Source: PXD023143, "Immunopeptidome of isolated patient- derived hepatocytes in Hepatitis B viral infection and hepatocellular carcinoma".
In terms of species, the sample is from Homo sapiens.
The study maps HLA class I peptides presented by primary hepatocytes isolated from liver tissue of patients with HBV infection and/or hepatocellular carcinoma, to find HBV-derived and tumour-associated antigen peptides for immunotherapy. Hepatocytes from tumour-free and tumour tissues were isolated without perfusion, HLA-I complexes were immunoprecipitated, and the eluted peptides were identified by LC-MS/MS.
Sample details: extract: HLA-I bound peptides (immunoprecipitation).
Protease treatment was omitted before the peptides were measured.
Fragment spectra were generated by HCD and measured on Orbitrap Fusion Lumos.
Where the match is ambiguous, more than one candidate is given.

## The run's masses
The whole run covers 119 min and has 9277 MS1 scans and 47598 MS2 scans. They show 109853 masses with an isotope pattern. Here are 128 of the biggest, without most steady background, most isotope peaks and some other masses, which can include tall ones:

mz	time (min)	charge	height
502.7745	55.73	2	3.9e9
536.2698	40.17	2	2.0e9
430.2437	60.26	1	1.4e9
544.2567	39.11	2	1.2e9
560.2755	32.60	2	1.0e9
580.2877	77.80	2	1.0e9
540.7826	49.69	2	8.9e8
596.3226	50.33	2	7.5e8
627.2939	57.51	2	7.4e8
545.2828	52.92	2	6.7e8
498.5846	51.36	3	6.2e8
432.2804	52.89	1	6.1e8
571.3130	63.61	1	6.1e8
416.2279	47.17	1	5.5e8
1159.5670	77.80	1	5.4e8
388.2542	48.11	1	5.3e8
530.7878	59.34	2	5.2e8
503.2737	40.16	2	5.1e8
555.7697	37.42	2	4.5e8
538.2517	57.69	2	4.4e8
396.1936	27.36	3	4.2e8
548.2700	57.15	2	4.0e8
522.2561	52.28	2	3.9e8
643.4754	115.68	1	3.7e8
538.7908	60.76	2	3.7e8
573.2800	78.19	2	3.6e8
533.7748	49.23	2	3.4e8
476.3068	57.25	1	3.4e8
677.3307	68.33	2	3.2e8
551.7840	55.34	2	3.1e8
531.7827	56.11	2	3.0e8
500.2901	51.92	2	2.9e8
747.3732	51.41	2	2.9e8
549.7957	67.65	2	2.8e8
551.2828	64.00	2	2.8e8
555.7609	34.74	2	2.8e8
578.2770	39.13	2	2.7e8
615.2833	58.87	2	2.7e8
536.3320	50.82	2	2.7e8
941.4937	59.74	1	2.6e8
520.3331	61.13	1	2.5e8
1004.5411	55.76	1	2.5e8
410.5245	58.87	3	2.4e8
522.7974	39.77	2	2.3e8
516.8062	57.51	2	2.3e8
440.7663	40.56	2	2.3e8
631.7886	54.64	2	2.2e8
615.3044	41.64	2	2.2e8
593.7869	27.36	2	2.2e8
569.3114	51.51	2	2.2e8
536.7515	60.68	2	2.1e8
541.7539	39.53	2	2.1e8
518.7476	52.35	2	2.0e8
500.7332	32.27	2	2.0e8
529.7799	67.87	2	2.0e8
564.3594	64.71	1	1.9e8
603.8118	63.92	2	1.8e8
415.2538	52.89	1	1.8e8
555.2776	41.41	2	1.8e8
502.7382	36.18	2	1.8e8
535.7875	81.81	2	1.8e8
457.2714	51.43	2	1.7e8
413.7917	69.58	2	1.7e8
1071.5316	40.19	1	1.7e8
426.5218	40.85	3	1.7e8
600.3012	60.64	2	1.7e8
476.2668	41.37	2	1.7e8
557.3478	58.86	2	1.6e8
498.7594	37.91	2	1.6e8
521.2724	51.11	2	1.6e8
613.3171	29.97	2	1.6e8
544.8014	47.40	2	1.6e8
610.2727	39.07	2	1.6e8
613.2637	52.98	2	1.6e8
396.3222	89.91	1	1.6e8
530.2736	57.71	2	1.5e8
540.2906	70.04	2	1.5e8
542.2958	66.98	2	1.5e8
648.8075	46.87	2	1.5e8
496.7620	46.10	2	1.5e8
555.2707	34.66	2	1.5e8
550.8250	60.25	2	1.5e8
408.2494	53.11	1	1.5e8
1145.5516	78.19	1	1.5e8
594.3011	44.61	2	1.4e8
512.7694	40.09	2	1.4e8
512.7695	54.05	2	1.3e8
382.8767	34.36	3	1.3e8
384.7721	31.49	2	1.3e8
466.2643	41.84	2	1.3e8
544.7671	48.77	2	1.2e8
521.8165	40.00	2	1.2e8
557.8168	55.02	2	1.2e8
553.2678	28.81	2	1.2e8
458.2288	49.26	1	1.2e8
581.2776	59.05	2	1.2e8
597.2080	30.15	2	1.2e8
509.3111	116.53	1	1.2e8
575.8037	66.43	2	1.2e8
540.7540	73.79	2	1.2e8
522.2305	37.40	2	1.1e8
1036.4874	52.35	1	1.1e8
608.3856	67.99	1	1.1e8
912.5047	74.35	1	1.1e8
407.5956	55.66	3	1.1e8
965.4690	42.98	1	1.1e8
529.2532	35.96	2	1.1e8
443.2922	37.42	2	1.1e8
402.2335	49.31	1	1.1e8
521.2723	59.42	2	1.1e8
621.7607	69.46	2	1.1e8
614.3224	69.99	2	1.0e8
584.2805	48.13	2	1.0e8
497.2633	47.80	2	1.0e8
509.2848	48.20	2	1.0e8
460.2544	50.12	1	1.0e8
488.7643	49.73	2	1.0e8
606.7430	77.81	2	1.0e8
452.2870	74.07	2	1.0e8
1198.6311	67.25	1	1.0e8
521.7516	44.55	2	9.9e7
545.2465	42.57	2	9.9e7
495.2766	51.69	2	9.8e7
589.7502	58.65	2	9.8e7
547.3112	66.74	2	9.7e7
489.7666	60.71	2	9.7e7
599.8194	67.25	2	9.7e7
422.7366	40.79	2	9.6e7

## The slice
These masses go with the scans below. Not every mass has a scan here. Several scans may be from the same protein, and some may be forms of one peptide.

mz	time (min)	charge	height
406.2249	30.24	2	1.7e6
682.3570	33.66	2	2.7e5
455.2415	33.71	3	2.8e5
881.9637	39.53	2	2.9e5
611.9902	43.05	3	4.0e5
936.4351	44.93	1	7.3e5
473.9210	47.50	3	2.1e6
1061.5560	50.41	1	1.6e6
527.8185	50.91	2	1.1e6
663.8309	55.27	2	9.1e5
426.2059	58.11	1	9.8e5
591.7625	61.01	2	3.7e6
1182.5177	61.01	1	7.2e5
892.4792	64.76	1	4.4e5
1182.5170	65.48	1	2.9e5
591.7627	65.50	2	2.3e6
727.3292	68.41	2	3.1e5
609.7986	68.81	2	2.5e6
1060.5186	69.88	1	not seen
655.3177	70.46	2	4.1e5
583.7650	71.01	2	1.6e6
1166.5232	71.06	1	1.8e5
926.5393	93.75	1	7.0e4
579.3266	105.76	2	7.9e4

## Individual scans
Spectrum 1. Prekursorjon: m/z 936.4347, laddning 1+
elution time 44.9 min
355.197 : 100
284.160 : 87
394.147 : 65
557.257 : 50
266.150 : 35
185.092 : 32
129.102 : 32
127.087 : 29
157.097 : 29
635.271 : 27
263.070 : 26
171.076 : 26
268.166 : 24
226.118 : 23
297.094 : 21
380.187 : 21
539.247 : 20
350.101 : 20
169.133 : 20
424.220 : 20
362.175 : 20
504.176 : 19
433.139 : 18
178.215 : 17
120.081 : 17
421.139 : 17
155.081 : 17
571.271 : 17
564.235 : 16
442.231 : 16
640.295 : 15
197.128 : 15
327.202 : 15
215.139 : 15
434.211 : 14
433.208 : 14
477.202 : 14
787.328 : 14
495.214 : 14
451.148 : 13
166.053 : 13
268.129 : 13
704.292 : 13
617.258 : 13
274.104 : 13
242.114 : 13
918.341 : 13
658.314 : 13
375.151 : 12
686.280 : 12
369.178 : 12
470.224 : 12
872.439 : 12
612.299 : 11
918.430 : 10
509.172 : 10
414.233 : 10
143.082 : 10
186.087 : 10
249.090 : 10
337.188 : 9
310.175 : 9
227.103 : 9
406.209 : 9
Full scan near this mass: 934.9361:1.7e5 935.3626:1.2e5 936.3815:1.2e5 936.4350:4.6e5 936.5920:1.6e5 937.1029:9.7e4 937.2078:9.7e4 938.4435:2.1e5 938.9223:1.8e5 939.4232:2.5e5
Peak assignments:
a2	157.10
b2	185.09
y2-H2O	215.14
internal-PVA	268.17
internal-ASD	274.10
b3	284.16
a4	327.20
b4-H2O	337.19
internal-SDM(ox)	350.10
b4	355.20
y3-H2O	362.18
y3	380.19
a5	414.23
internal-ASDM(ox)	421.14
b5-H2O	424.22
b5	442.23
internal-SDM(ox)T	451.15
internal-PVASD	470.22
y4-H2O	477.20
y4	495.21
b6-H2O	539.25
b6	557.26
y5-H2O	564.24
internal-PVASDM(ox)	617.26
y6-H2O	635.27
b7-CH4SO	640.30
b7-H2O	686.28
b7	704.29
b8-H2O	787.33
prec-CH4SO	872.44
prec-H2O	918.43
Possible sequences:
* SPVASDM(ox)TL [firm, 99%]
Protein: E3 ubiquitin-protein ligase UBR2 (UBR2, Q8IWV8)

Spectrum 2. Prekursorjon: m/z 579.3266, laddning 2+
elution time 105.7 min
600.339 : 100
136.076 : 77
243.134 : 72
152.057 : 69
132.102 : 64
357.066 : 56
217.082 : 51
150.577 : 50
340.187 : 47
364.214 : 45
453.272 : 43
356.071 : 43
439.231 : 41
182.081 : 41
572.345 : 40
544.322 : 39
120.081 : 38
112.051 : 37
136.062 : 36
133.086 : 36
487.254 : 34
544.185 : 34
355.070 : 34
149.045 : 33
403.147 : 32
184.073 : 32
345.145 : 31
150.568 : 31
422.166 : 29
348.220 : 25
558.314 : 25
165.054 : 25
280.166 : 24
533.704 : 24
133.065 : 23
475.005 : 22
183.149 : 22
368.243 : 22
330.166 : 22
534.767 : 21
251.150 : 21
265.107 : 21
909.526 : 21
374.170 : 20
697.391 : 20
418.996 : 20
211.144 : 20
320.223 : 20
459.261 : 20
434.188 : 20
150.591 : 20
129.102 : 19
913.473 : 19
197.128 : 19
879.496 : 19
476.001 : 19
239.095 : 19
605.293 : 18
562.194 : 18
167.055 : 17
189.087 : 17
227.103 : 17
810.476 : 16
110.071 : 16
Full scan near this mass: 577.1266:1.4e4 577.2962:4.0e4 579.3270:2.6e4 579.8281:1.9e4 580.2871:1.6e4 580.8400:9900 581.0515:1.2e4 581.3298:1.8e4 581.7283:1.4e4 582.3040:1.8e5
Peak assignments:
F immonium	120.08
y1	132.10
y2-H2O	243.13
y3-H2O	330.17
internal-PEL	340.19
b3	374.17
internal-PELL	453.27
a4	459.26
b4	487.25
y5	558.31
a5	572.35
b5	600.34
b6	697.39
b7	810.48
b8-H2O	879.50
Possible sequences:
* FPELLPLSEL [firm, 99%]
Protein: E3 ubiquitin-protein ligase UBR2 (UBR2, Q8IWV8)

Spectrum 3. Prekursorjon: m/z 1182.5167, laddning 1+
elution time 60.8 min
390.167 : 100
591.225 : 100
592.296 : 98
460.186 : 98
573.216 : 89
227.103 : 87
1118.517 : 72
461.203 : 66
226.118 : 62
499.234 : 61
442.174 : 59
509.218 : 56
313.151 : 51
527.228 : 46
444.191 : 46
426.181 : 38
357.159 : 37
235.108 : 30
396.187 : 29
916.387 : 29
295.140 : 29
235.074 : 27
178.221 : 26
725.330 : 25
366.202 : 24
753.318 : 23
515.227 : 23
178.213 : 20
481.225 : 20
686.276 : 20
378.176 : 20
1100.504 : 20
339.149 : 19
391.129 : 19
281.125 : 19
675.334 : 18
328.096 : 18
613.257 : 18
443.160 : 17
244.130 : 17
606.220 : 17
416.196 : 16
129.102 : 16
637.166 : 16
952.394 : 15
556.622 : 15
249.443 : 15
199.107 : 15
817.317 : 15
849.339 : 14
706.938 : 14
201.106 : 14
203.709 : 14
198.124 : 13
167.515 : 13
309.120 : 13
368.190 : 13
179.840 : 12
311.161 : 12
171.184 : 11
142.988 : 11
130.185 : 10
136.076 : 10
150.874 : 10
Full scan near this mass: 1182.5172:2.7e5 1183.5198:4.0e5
Peak assignments:
Y immonium	136.08
a2	201.11
internal-PQS-H2O	295.14
internal-PQS	313.15
b3	357.16
y3	366.20
internal-PEY	390.17
a4	416.20
b4	444.19
internal-PQSM(ox)	460.19
internal-PEYA	461.20
b5-CH4SO	527.23
b5-H2O	573.22
b5	591.23
y5	592.30
y6-CH4SO	675.33
internal-PQSM(ox)PE	686.28
b7-CH4SO	753.32
b7	817.32
b8-CH4SO	916.39
prec-CH4SO	1118.52
Possible sequences:
* MPQSM(ox)PEYAL [good, 90%]
Protein: Lon protease homolog 2, peroxisomal (LONP2, Q86WA8)

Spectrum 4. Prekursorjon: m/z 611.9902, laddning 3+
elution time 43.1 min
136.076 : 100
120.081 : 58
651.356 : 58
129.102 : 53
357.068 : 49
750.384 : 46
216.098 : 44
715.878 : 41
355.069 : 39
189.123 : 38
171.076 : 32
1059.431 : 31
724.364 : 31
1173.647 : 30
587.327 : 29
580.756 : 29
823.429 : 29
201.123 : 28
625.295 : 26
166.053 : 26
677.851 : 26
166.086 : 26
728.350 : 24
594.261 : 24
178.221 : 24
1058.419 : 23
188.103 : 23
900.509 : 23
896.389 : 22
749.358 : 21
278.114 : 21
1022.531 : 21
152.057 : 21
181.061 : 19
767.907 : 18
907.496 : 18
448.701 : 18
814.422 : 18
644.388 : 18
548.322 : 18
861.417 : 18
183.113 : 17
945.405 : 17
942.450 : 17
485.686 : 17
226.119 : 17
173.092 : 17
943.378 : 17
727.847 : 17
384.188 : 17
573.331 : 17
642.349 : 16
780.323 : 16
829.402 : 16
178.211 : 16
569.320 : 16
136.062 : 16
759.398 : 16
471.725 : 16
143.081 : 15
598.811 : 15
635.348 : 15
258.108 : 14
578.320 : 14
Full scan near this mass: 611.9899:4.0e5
Peak assignments:
b2	173.09
y2	189.12
b12-H2O++	578.32
b12++	587.33
b13-H2O++	642.35
b13++	651.36
b14++	715.88
b15-H2O++	750.38
b15++	759.40
b16-H2O++	814.42
b16++	823.43
y8-H2O	829.40
b9	900.51
b12	1173.65
Possible sequences:
* ATKTAKDALSSVQESQVA [good, 90%]
Protein: Apolipoprotein C-III (APOC3, P02656)

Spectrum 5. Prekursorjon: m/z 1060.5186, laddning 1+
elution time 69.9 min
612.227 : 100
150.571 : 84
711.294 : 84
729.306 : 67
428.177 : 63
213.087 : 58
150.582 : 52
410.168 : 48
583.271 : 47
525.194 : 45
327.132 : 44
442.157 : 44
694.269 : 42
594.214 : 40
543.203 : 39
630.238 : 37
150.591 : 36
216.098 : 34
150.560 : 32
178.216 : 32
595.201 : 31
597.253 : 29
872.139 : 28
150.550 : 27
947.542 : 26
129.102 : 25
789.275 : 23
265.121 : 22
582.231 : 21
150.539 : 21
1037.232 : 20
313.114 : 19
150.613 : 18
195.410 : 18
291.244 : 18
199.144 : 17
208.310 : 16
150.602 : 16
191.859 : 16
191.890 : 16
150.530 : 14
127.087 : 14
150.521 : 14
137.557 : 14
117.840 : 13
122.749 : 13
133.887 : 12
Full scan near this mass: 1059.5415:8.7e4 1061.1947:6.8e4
Peak assignments:
b2	213.09
internal-PDN	327.13
internal-PDNT	428.18
b4	442.16
b5-H2O	525.19
b5	543.20
b6-H2O	612.23
b6	630.24
b7-H2O	711.29
b7	729.31
Possible sequences:
* DPDNTSVISL [good, 90%]
Protein: Dedicator of cytokinesis protein 2 (DOCK2, Q92608)

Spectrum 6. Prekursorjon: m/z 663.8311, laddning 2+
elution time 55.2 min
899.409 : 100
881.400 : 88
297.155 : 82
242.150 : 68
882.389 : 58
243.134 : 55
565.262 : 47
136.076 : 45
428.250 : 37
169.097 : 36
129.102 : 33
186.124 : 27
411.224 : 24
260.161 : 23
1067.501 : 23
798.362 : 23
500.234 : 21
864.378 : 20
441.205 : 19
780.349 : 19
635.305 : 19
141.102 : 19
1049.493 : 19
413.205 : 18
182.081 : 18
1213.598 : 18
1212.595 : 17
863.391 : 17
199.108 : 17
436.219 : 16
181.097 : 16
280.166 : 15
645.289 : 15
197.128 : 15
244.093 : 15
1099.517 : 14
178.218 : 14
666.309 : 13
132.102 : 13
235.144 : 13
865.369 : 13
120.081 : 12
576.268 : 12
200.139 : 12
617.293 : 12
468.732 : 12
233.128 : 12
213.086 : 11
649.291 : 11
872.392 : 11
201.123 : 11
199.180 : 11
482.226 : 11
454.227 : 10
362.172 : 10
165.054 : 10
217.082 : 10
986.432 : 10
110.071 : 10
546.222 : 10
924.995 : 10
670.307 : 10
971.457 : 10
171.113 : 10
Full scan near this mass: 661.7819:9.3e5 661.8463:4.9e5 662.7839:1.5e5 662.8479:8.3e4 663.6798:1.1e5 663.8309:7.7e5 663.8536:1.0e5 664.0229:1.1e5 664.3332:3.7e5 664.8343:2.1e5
Peak assignments:
y1	132.10
y2-H2O	242.15
y2-NH3	243.13
y2	260.16
internal-PAQ	297.16
y4-NH3	411.22
y4	428.25
b4-NH3	436.22
internal-PINE	454.23
b5-NH3	565.26
b6-NH3	666.31
internal-PINETD	670.31
b7-H2O	780.35
b7	798.36
b8-H2O	881.40
b8-NH3	882.39
b8	899.41
b10-H2O	1049.49
b10	1067.50
Possible sequences:
* QPINETDTPAQL [good, 90%]
Protein: Small ubiquitin-related modifier 3 (SUMO3, P55854) (or a close relative)

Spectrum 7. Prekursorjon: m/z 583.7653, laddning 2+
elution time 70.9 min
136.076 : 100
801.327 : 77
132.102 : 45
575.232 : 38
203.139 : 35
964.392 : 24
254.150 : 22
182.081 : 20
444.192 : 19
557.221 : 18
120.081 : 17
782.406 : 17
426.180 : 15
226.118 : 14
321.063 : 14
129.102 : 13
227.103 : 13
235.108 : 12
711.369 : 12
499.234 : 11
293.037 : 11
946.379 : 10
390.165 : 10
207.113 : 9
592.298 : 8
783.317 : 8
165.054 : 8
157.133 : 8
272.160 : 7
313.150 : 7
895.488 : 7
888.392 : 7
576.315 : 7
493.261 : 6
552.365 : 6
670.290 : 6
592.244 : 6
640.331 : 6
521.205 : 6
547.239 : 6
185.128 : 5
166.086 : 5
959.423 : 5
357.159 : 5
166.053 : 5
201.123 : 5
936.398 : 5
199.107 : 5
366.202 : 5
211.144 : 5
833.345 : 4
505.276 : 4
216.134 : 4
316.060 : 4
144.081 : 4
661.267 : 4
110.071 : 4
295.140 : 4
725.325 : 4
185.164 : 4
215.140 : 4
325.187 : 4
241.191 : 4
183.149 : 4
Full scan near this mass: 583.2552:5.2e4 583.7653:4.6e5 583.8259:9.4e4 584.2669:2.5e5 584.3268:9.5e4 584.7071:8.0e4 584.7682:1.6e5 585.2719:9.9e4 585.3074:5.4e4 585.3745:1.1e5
Compared with scan 3, the neutral mass is about 15.99 Da lighter. The peaks in common include scan 3's b3, b4, y3 and y5. Shifted by that mass: that scan's b5 to 575.23, b7 to 801.33.
Peak assignments:
y1	132.10
Y immonium	136.08
y2-H2O	185.13
internal-PE-CO	199.11
y2	203.14
internal-YA-CO	207.11
internal-PQ	226.12
internal-PE	227.10
internal-YA	235.11
internal-PQS-H2O	295.14
internal-PQS	313.15
b3	357.16
y3	366.20
internal-PEY	390.17
b4-H2O	426.18
b4	444.19
internal-MPEY	521.21
a5	547.24
b5-H2O	557.22
b5	575.23
y5	592.30
internal-PQSMPE	670.29
b7-H2O	783.32
b7	801.33
a8	936.40
b8-H2O	946.38
b8	964.39
Possible sequences:
* MPQSMPEYAL [firm, 98%]
Protein: Lon protease homolog 2, peroxisomal (LONP2, Q86WA8)

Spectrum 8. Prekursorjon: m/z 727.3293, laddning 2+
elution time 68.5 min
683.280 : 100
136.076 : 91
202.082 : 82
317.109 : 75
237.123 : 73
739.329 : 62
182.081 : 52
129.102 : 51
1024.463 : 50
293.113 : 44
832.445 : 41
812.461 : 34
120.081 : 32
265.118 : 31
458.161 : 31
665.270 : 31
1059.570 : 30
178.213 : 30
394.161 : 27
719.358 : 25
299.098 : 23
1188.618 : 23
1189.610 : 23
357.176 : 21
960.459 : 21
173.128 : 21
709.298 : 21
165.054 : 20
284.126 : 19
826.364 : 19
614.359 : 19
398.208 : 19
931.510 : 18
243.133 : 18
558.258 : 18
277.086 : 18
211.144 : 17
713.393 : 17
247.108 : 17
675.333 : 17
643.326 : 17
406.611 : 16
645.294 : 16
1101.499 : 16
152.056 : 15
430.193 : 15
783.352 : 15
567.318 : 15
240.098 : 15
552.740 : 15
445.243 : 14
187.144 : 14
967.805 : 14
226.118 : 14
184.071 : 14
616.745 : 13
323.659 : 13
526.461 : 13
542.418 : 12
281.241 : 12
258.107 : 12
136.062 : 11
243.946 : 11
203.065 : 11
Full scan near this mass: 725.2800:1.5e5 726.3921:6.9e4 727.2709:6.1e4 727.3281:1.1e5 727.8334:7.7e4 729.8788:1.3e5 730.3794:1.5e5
Peak assignments:
Y immonium	136.08
y1	182.08
b2-H2O	184.07
b2	202.08
y2-H2O	293.11
b3-H2O	299.10
b3	317.11
y3-CH4SO	394.16
b4	430.19
y3	458.16
internal-PLAM(ox)E	558.26
y6-CH4SO	675.33
y6	739.33
y7	826.36
y9	1024.46
Possible sequences:
* NSDLPTSPLAM(ox)EY [firm, 99%]
Protein: Transcription factor Maf (MAF, O75444)

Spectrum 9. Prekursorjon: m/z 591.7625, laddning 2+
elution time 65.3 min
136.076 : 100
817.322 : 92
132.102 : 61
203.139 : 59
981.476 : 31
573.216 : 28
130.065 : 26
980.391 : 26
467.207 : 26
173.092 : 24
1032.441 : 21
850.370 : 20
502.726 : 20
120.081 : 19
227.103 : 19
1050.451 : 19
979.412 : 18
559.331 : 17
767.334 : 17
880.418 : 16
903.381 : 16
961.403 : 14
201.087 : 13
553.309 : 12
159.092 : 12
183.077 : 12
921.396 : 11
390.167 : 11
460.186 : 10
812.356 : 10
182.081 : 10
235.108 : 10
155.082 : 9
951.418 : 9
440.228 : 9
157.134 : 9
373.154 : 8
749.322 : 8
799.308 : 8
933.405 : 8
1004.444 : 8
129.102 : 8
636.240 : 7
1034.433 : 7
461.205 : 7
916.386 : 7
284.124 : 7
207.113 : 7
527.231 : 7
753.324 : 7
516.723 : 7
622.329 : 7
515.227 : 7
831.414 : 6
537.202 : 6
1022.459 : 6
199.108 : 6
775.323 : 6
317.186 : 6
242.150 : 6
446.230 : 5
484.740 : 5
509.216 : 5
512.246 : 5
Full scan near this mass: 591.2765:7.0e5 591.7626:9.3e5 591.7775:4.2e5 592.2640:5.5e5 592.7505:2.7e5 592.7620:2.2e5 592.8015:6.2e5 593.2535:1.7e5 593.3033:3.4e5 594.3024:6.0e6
Compared with scan 7, this peptide measures about 15.99 Da heavier. Recurring here: that scan's y1 and y2. Moved by the same mass: scan 7's b3 to 373.15, b4 to 460.19, b7 to 817.32, b8 to 980.39.
Peak assignments:
y1	132.10
Y immonium	136.08
y2	203.14
b3	373.15
internal-PEY	390.17
b4	460.19
internal-PEYA	461.21
b5-CH4SO	527.23
b5-H2O	573.22
b7-CH4SO	753.32
b7-H2O	799.31
b7	817.32
b8-CH4SO	916.39
y8-NH3	921.40
b8	980.39
Possible sequences:
* M(ox)PQSMPEYAL [firm, 99%]
Protein: Lon protease homolog 2, peroxisomal (LONP2, Q86WA8)

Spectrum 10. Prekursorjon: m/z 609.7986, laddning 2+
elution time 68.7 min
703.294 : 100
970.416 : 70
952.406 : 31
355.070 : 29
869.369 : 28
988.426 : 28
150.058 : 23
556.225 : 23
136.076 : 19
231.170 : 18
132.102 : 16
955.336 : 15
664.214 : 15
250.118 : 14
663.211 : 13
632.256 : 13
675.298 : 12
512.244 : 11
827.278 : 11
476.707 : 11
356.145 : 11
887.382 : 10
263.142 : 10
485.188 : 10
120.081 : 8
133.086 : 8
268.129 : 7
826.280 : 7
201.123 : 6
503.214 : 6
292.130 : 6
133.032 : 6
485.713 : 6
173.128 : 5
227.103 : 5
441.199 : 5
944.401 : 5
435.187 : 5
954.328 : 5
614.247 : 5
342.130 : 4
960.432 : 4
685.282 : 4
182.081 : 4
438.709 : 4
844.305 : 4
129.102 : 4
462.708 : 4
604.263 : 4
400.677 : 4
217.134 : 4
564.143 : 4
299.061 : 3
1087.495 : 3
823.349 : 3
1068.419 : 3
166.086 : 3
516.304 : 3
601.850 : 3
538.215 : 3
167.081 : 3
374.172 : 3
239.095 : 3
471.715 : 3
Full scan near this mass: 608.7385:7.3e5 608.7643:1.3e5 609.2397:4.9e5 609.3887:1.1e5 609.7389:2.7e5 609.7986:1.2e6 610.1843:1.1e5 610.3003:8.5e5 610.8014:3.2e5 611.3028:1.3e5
Peak assignments:
F immonium	120.08
y1	132.10
internal-TV-CO	173.13
internal-TV	201.12
a2	217.13
internal-PE	227.10
y2	231.17
internal-PEE	356.15
b3	374.17
internal-PEEE	485.19
b4	503.21
y5	516.30
internal-PEEEA	556.23
a5	604.26
b5-H2O	614.25
b5	632.26
a6	675.30
b6-H2O	685.28
b6	703.29
b8-H2O	869.37
b8	887.38
a9	960.43
b9-H2O	970.42
b9	988.43
b10	1087.50
Possible sequences:
* FPEEEAPSTVL [good, 95%]
Protein: Dolichyl-diphosphooligosaccharide--protein glycosyltransferase subunit 2 (RPN2, P04844)

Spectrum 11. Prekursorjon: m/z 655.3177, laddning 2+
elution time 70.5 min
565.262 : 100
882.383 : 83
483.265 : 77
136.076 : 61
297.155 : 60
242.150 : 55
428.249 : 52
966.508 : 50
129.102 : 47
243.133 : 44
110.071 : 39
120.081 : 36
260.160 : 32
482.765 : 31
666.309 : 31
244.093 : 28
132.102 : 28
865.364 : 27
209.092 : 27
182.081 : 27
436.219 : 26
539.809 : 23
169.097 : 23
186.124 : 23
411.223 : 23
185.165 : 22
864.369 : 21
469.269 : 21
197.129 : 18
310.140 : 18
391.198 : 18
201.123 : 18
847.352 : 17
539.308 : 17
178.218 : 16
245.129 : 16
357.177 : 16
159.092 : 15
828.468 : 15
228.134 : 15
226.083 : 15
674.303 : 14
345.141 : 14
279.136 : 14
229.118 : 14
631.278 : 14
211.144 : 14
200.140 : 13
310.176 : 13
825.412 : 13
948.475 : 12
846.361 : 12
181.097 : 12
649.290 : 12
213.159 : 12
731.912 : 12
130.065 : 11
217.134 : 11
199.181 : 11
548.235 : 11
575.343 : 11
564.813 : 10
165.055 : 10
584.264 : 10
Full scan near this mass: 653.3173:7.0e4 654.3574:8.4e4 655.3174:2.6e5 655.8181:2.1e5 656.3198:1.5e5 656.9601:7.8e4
Against scan 6, the neutral mass is about 17.03 Da lighter. Recurring here: scan 6's y1, y2 and y4. Shifted by that mass: that scan's b8 to 882.38.
Peak assignments:
y1	132.10
a2	181.10
b2	209.09
y2-H2O	242.15
y2-NH3	243.13
y2	260.16
internal-PAQ	297.16
internal-NET	345.14
internal-INE	357.18
y4-NH3	411.22
y4	428.25
b4	436.22
b5-NH3	548.24
b5	565.26
b6	666.31
b8-H2O	864.37
b8-NH3	865.36
b8	882.38
Possible sequences:
* (pyro)-QPINETDTPAQL [firm, 99%]
Protein: Small ubiquitin-related modifier 3 (SUMO3, P55854) (or a close relative)

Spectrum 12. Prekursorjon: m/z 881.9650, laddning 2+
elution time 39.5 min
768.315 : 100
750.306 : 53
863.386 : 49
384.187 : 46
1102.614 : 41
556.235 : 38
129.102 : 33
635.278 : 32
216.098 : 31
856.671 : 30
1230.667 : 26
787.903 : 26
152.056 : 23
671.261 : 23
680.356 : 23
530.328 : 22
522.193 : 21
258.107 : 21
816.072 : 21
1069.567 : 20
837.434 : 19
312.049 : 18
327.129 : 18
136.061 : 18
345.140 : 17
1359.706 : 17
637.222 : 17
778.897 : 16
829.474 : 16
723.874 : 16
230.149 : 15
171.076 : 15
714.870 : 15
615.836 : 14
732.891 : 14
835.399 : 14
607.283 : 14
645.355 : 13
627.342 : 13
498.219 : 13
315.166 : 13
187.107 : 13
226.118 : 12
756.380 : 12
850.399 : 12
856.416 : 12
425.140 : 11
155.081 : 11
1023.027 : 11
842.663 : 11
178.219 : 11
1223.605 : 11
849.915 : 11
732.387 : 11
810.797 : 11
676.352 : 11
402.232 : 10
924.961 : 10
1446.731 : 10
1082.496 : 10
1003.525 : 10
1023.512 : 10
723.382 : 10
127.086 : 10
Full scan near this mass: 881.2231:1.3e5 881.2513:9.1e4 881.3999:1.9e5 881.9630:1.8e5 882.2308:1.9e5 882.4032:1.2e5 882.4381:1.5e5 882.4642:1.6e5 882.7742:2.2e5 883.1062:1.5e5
Compared with scan 4, the neutral mass is about 71.03 Da lighter. Moved by the same mass, divided by the ion's charge: that scan's b9 to 829.47 (b8 here), b12 to 1102.61 (b11 here), b13++ to 615.84 (b12++ here), b14++ to 680.36 (b13++ here), b15++ to 723.87 (b14++ here).
Peak assignments:
b2	230.15
internal-AKD	315.17
internal-QES-H2O	327.13
internal-QES	345.14
b4	402.23
b5	530.33
b12++	615.84
b6-H2O	627.34
b6	645.36
b13++	680.36
b14-H2O++	714.87
b14++	723.87
b15-H2O++	778.90
b15++	787.90
b8	829.47
b16++	837.43
b11	1102.61
b12	1230.67
b13	1359.71
b14	1446.73
Possible sequences:
* TKTAKDALSSVQESQVA [firm, 99%]
Protein: Apolipoprotein C-III (APOC3, P02656)

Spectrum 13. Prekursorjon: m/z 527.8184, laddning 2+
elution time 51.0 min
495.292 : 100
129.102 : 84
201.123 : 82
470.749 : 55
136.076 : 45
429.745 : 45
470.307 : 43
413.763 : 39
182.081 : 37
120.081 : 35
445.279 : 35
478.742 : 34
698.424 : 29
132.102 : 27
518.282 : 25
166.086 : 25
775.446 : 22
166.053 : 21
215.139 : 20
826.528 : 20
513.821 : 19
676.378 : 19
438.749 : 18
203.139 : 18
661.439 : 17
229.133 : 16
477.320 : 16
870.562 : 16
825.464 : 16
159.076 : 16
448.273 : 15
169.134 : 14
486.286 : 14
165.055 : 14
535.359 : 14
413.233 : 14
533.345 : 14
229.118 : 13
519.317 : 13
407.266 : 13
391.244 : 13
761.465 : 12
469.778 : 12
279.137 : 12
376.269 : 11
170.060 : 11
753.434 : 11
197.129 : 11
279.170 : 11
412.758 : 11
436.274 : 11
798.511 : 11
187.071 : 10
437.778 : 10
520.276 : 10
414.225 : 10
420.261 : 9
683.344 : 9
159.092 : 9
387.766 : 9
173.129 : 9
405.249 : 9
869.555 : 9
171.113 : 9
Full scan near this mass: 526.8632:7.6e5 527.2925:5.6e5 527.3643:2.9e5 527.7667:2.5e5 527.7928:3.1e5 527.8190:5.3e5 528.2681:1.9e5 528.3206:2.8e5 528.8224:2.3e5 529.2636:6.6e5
Peak assignments:
F immonium	120.08
Y immonium	136.08
y1	166.09
a2	201.12
b2	229.12
y2	279.17
y6-NH3++	405.25
y3	407.27
y6++	413.76
internal-KYK	420.26
b7-H2O++	436.27
b7++	445.28
y7++	470.31
b4	520.28
internal-LKYK	533.35
y4	535.36
y5	698.42
Possible sequences:
* DLKYKKLF [firm, 99%]
Protein: E3 ubiquitin-protein ligase UBR2 (UBR2, Q8IWV8)

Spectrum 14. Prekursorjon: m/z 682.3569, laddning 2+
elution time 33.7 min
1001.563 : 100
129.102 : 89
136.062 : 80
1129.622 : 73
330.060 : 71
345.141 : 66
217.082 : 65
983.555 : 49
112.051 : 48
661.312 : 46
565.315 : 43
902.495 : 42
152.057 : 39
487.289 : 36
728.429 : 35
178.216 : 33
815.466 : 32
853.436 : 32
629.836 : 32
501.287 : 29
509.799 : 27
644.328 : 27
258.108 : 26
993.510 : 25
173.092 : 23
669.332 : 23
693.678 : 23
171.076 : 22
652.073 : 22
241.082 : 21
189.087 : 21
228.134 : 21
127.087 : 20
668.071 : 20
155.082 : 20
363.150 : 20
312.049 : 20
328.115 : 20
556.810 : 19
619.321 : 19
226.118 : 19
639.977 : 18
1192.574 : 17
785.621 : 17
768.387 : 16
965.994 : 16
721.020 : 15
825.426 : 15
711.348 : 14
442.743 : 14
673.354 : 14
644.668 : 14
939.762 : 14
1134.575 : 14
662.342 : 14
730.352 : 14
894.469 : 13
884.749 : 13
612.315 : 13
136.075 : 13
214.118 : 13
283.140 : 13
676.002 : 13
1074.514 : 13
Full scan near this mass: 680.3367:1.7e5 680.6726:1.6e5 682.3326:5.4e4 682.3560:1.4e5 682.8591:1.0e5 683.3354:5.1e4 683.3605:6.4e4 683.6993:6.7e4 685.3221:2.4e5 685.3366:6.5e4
Peak assignments:
y2-H2O	217.08
y3-H2O	345.14
y3	363.15
b9-H2O++	442.74
b10++	501.29
b11++	565.32
b12++	629.84
prec-H2O++	673.35
b7	728.43
b8	815.47
b9	902.50
b10-H2O	983.56
b10	1001.56
b11	1129.62
y11	1134.58
Possible sequences:
* KTAKDALSSVQES [firm, 99%]
Protein: Apolipoprotein C-III (APOC3, P02656)

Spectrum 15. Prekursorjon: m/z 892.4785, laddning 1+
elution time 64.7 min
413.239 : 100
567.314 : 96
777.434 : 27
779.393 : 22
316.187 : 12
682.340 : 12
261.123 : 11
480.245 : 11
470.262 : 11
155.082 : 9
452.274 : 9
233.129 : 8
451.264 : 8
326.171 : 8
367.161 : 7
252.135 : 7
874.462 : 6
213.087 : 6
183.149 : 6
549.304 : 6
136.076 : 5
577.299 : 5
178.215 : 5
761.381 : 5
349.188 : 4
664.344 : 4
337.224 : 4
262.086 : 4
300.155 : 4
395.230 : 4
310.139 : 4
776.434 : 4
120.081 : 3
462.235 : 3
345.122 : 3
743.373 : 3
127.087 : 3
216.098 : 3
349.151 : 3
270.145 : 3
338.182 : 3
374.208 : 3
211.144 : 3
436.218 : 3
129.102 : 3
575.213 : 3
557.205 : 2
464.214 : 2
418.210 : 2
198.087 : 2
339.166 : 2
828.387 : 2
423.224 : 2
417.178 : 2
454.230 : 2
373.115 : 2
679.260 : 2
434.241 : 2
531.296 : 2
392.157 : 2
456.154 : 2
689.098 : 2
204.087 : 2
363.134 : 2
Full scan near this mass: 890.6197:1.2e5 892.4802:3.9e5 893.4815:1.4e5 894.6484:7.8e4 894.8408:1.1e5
Peak assignments:
internal-PG-CO	127.09
internal-PG	155.08
a2	183.15
b2	211.14
internal-PD	213.09
internal-PGP	252.14
internal-PDP	310.14
y3	316.19
b3	326.17
internal-GPPS	339.17
internal-PGPP	349.19
internal-PDPG	367.16
y4-H2O	395.23
y4	413.24
b4	423.22
internal-PGPPS	436.22
b5-H2O	462.24
internal-PDPGP	464.21
y5	470.26
b5	480.25
y6-H2O	549.30
y6	567.31
b6	577.30
y7	682.34
b8-H2O	743.37
b8	761.38
y8	779.39
prec-H2O	874.46
Possible sequences:
* LPDPGPPSL [firm, 99%]
Protein: Interferon regulatory factor 3 (IRF3, Q14653)

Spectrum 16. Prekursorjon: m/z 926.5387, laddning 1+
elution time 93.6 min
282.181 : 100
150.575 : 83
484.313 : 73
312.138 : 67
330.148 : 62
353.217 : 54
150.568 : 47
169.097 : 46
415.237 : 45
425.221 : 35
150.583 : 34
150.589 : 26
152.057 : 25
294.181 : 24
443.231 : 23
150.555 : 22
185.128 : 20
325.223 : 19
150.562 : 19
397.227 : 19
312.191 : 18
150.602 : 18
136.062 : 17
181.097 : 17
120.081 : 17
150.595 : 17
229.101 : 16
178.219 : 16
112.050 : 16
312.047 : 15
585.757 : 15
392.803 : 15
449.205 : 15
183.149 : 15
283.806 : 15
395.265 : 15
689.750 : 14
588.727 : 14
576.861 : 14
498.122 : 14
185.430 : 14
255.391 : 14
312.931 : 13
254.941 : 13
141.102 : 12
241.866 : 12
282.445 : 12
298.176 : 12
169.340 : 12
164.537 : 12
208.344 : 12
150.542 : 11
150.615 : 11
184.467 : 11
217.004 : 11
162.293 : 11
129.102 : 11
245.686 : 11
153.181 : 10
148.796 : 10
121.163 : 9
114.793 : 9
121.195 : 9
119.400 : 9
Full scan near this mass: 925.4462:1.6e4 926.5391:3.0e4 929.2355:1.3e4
Peak assignments:
y2-H2O	185.13
b2	229.10
b3	330.15
a4	415.24
b4-H2O	425.22
b4	443.23
y5	484.31
Possible sequences:
* MPTIPALAL [good, 90%]
Protein: Dedicator of cytokinesis protein 2 (DOCK2, Q92608)

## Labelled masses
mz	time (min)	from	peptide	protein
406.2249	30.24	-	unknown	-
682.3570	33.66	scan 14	KTAKDALSSVQES	APOC3
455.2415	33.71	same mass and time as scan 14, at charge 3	KTAKDALSSVQES	APOC3
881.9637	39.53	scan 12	TKTAKDALSSVQESQVA	APOC3
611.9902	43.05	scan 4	ATKTAKDALSSVQESQVA	APOC3
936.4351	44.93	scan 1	SPVASDM(ox)TL	UBR2
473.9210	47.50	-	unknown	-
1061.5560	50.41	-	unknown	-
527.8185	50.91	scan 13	DLKYKKLF	UBR2
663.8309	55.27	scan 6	QPINETDTPAQL	SUMO3 (or a close relative)
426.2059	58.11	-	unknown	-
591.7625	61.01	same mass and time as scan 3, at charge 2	MPQSM(ox)PEYAL	LONP2
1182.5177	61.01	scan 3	MPQSM(ox)PEYAL	LONP2
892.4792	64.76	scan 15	LPDPGPPSL	IRF3
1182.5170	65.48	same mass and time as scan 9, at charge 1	M(ox)PQSMPEYAL	LONP2
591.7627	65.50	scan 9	M(ox)PQSMPEYAL	LONP2
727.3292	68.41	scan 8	NSDLPTSPLAM(ox)EY	MAF
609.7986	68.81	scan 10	FPEEEAPSTVL	RPN2
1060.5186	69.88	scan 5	DPDNTSVISL	DOCK2
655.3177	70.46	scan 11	(pyro)-QPINETDTPAQL	SUMO3 (or a close relative)
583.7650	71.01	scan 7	MPQSMPEYAL	LONP2
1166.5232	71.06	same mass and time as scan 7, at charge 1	MPQSMPEYAL	LONP2
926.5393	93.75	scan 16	MPTIPALAL	DOCK2
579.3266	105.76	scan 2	FPELLPLSEL	UBR2

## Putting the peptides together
- Scans 1, 2 and 13: 3 peptides of E3 ubiquitin-protein ligase UBR2 (UBR2, Q8IWV8). These scans cover residues 381-388, 634-643 and 1081-1089 of its 1755 residues.
- Scans 4, 12 and 14: 3 peptides of Apolipoprotein C-III (APOC3, P02656). These scans cover residues 39-56 of its 99 residues.
- Scans 5 and 16: 2 peptides of Dedicator of cytokinesis protein 2 (DOCK2, Q92608). These scans cover residues 174-183 and 1758-1766 of its 1830 residues.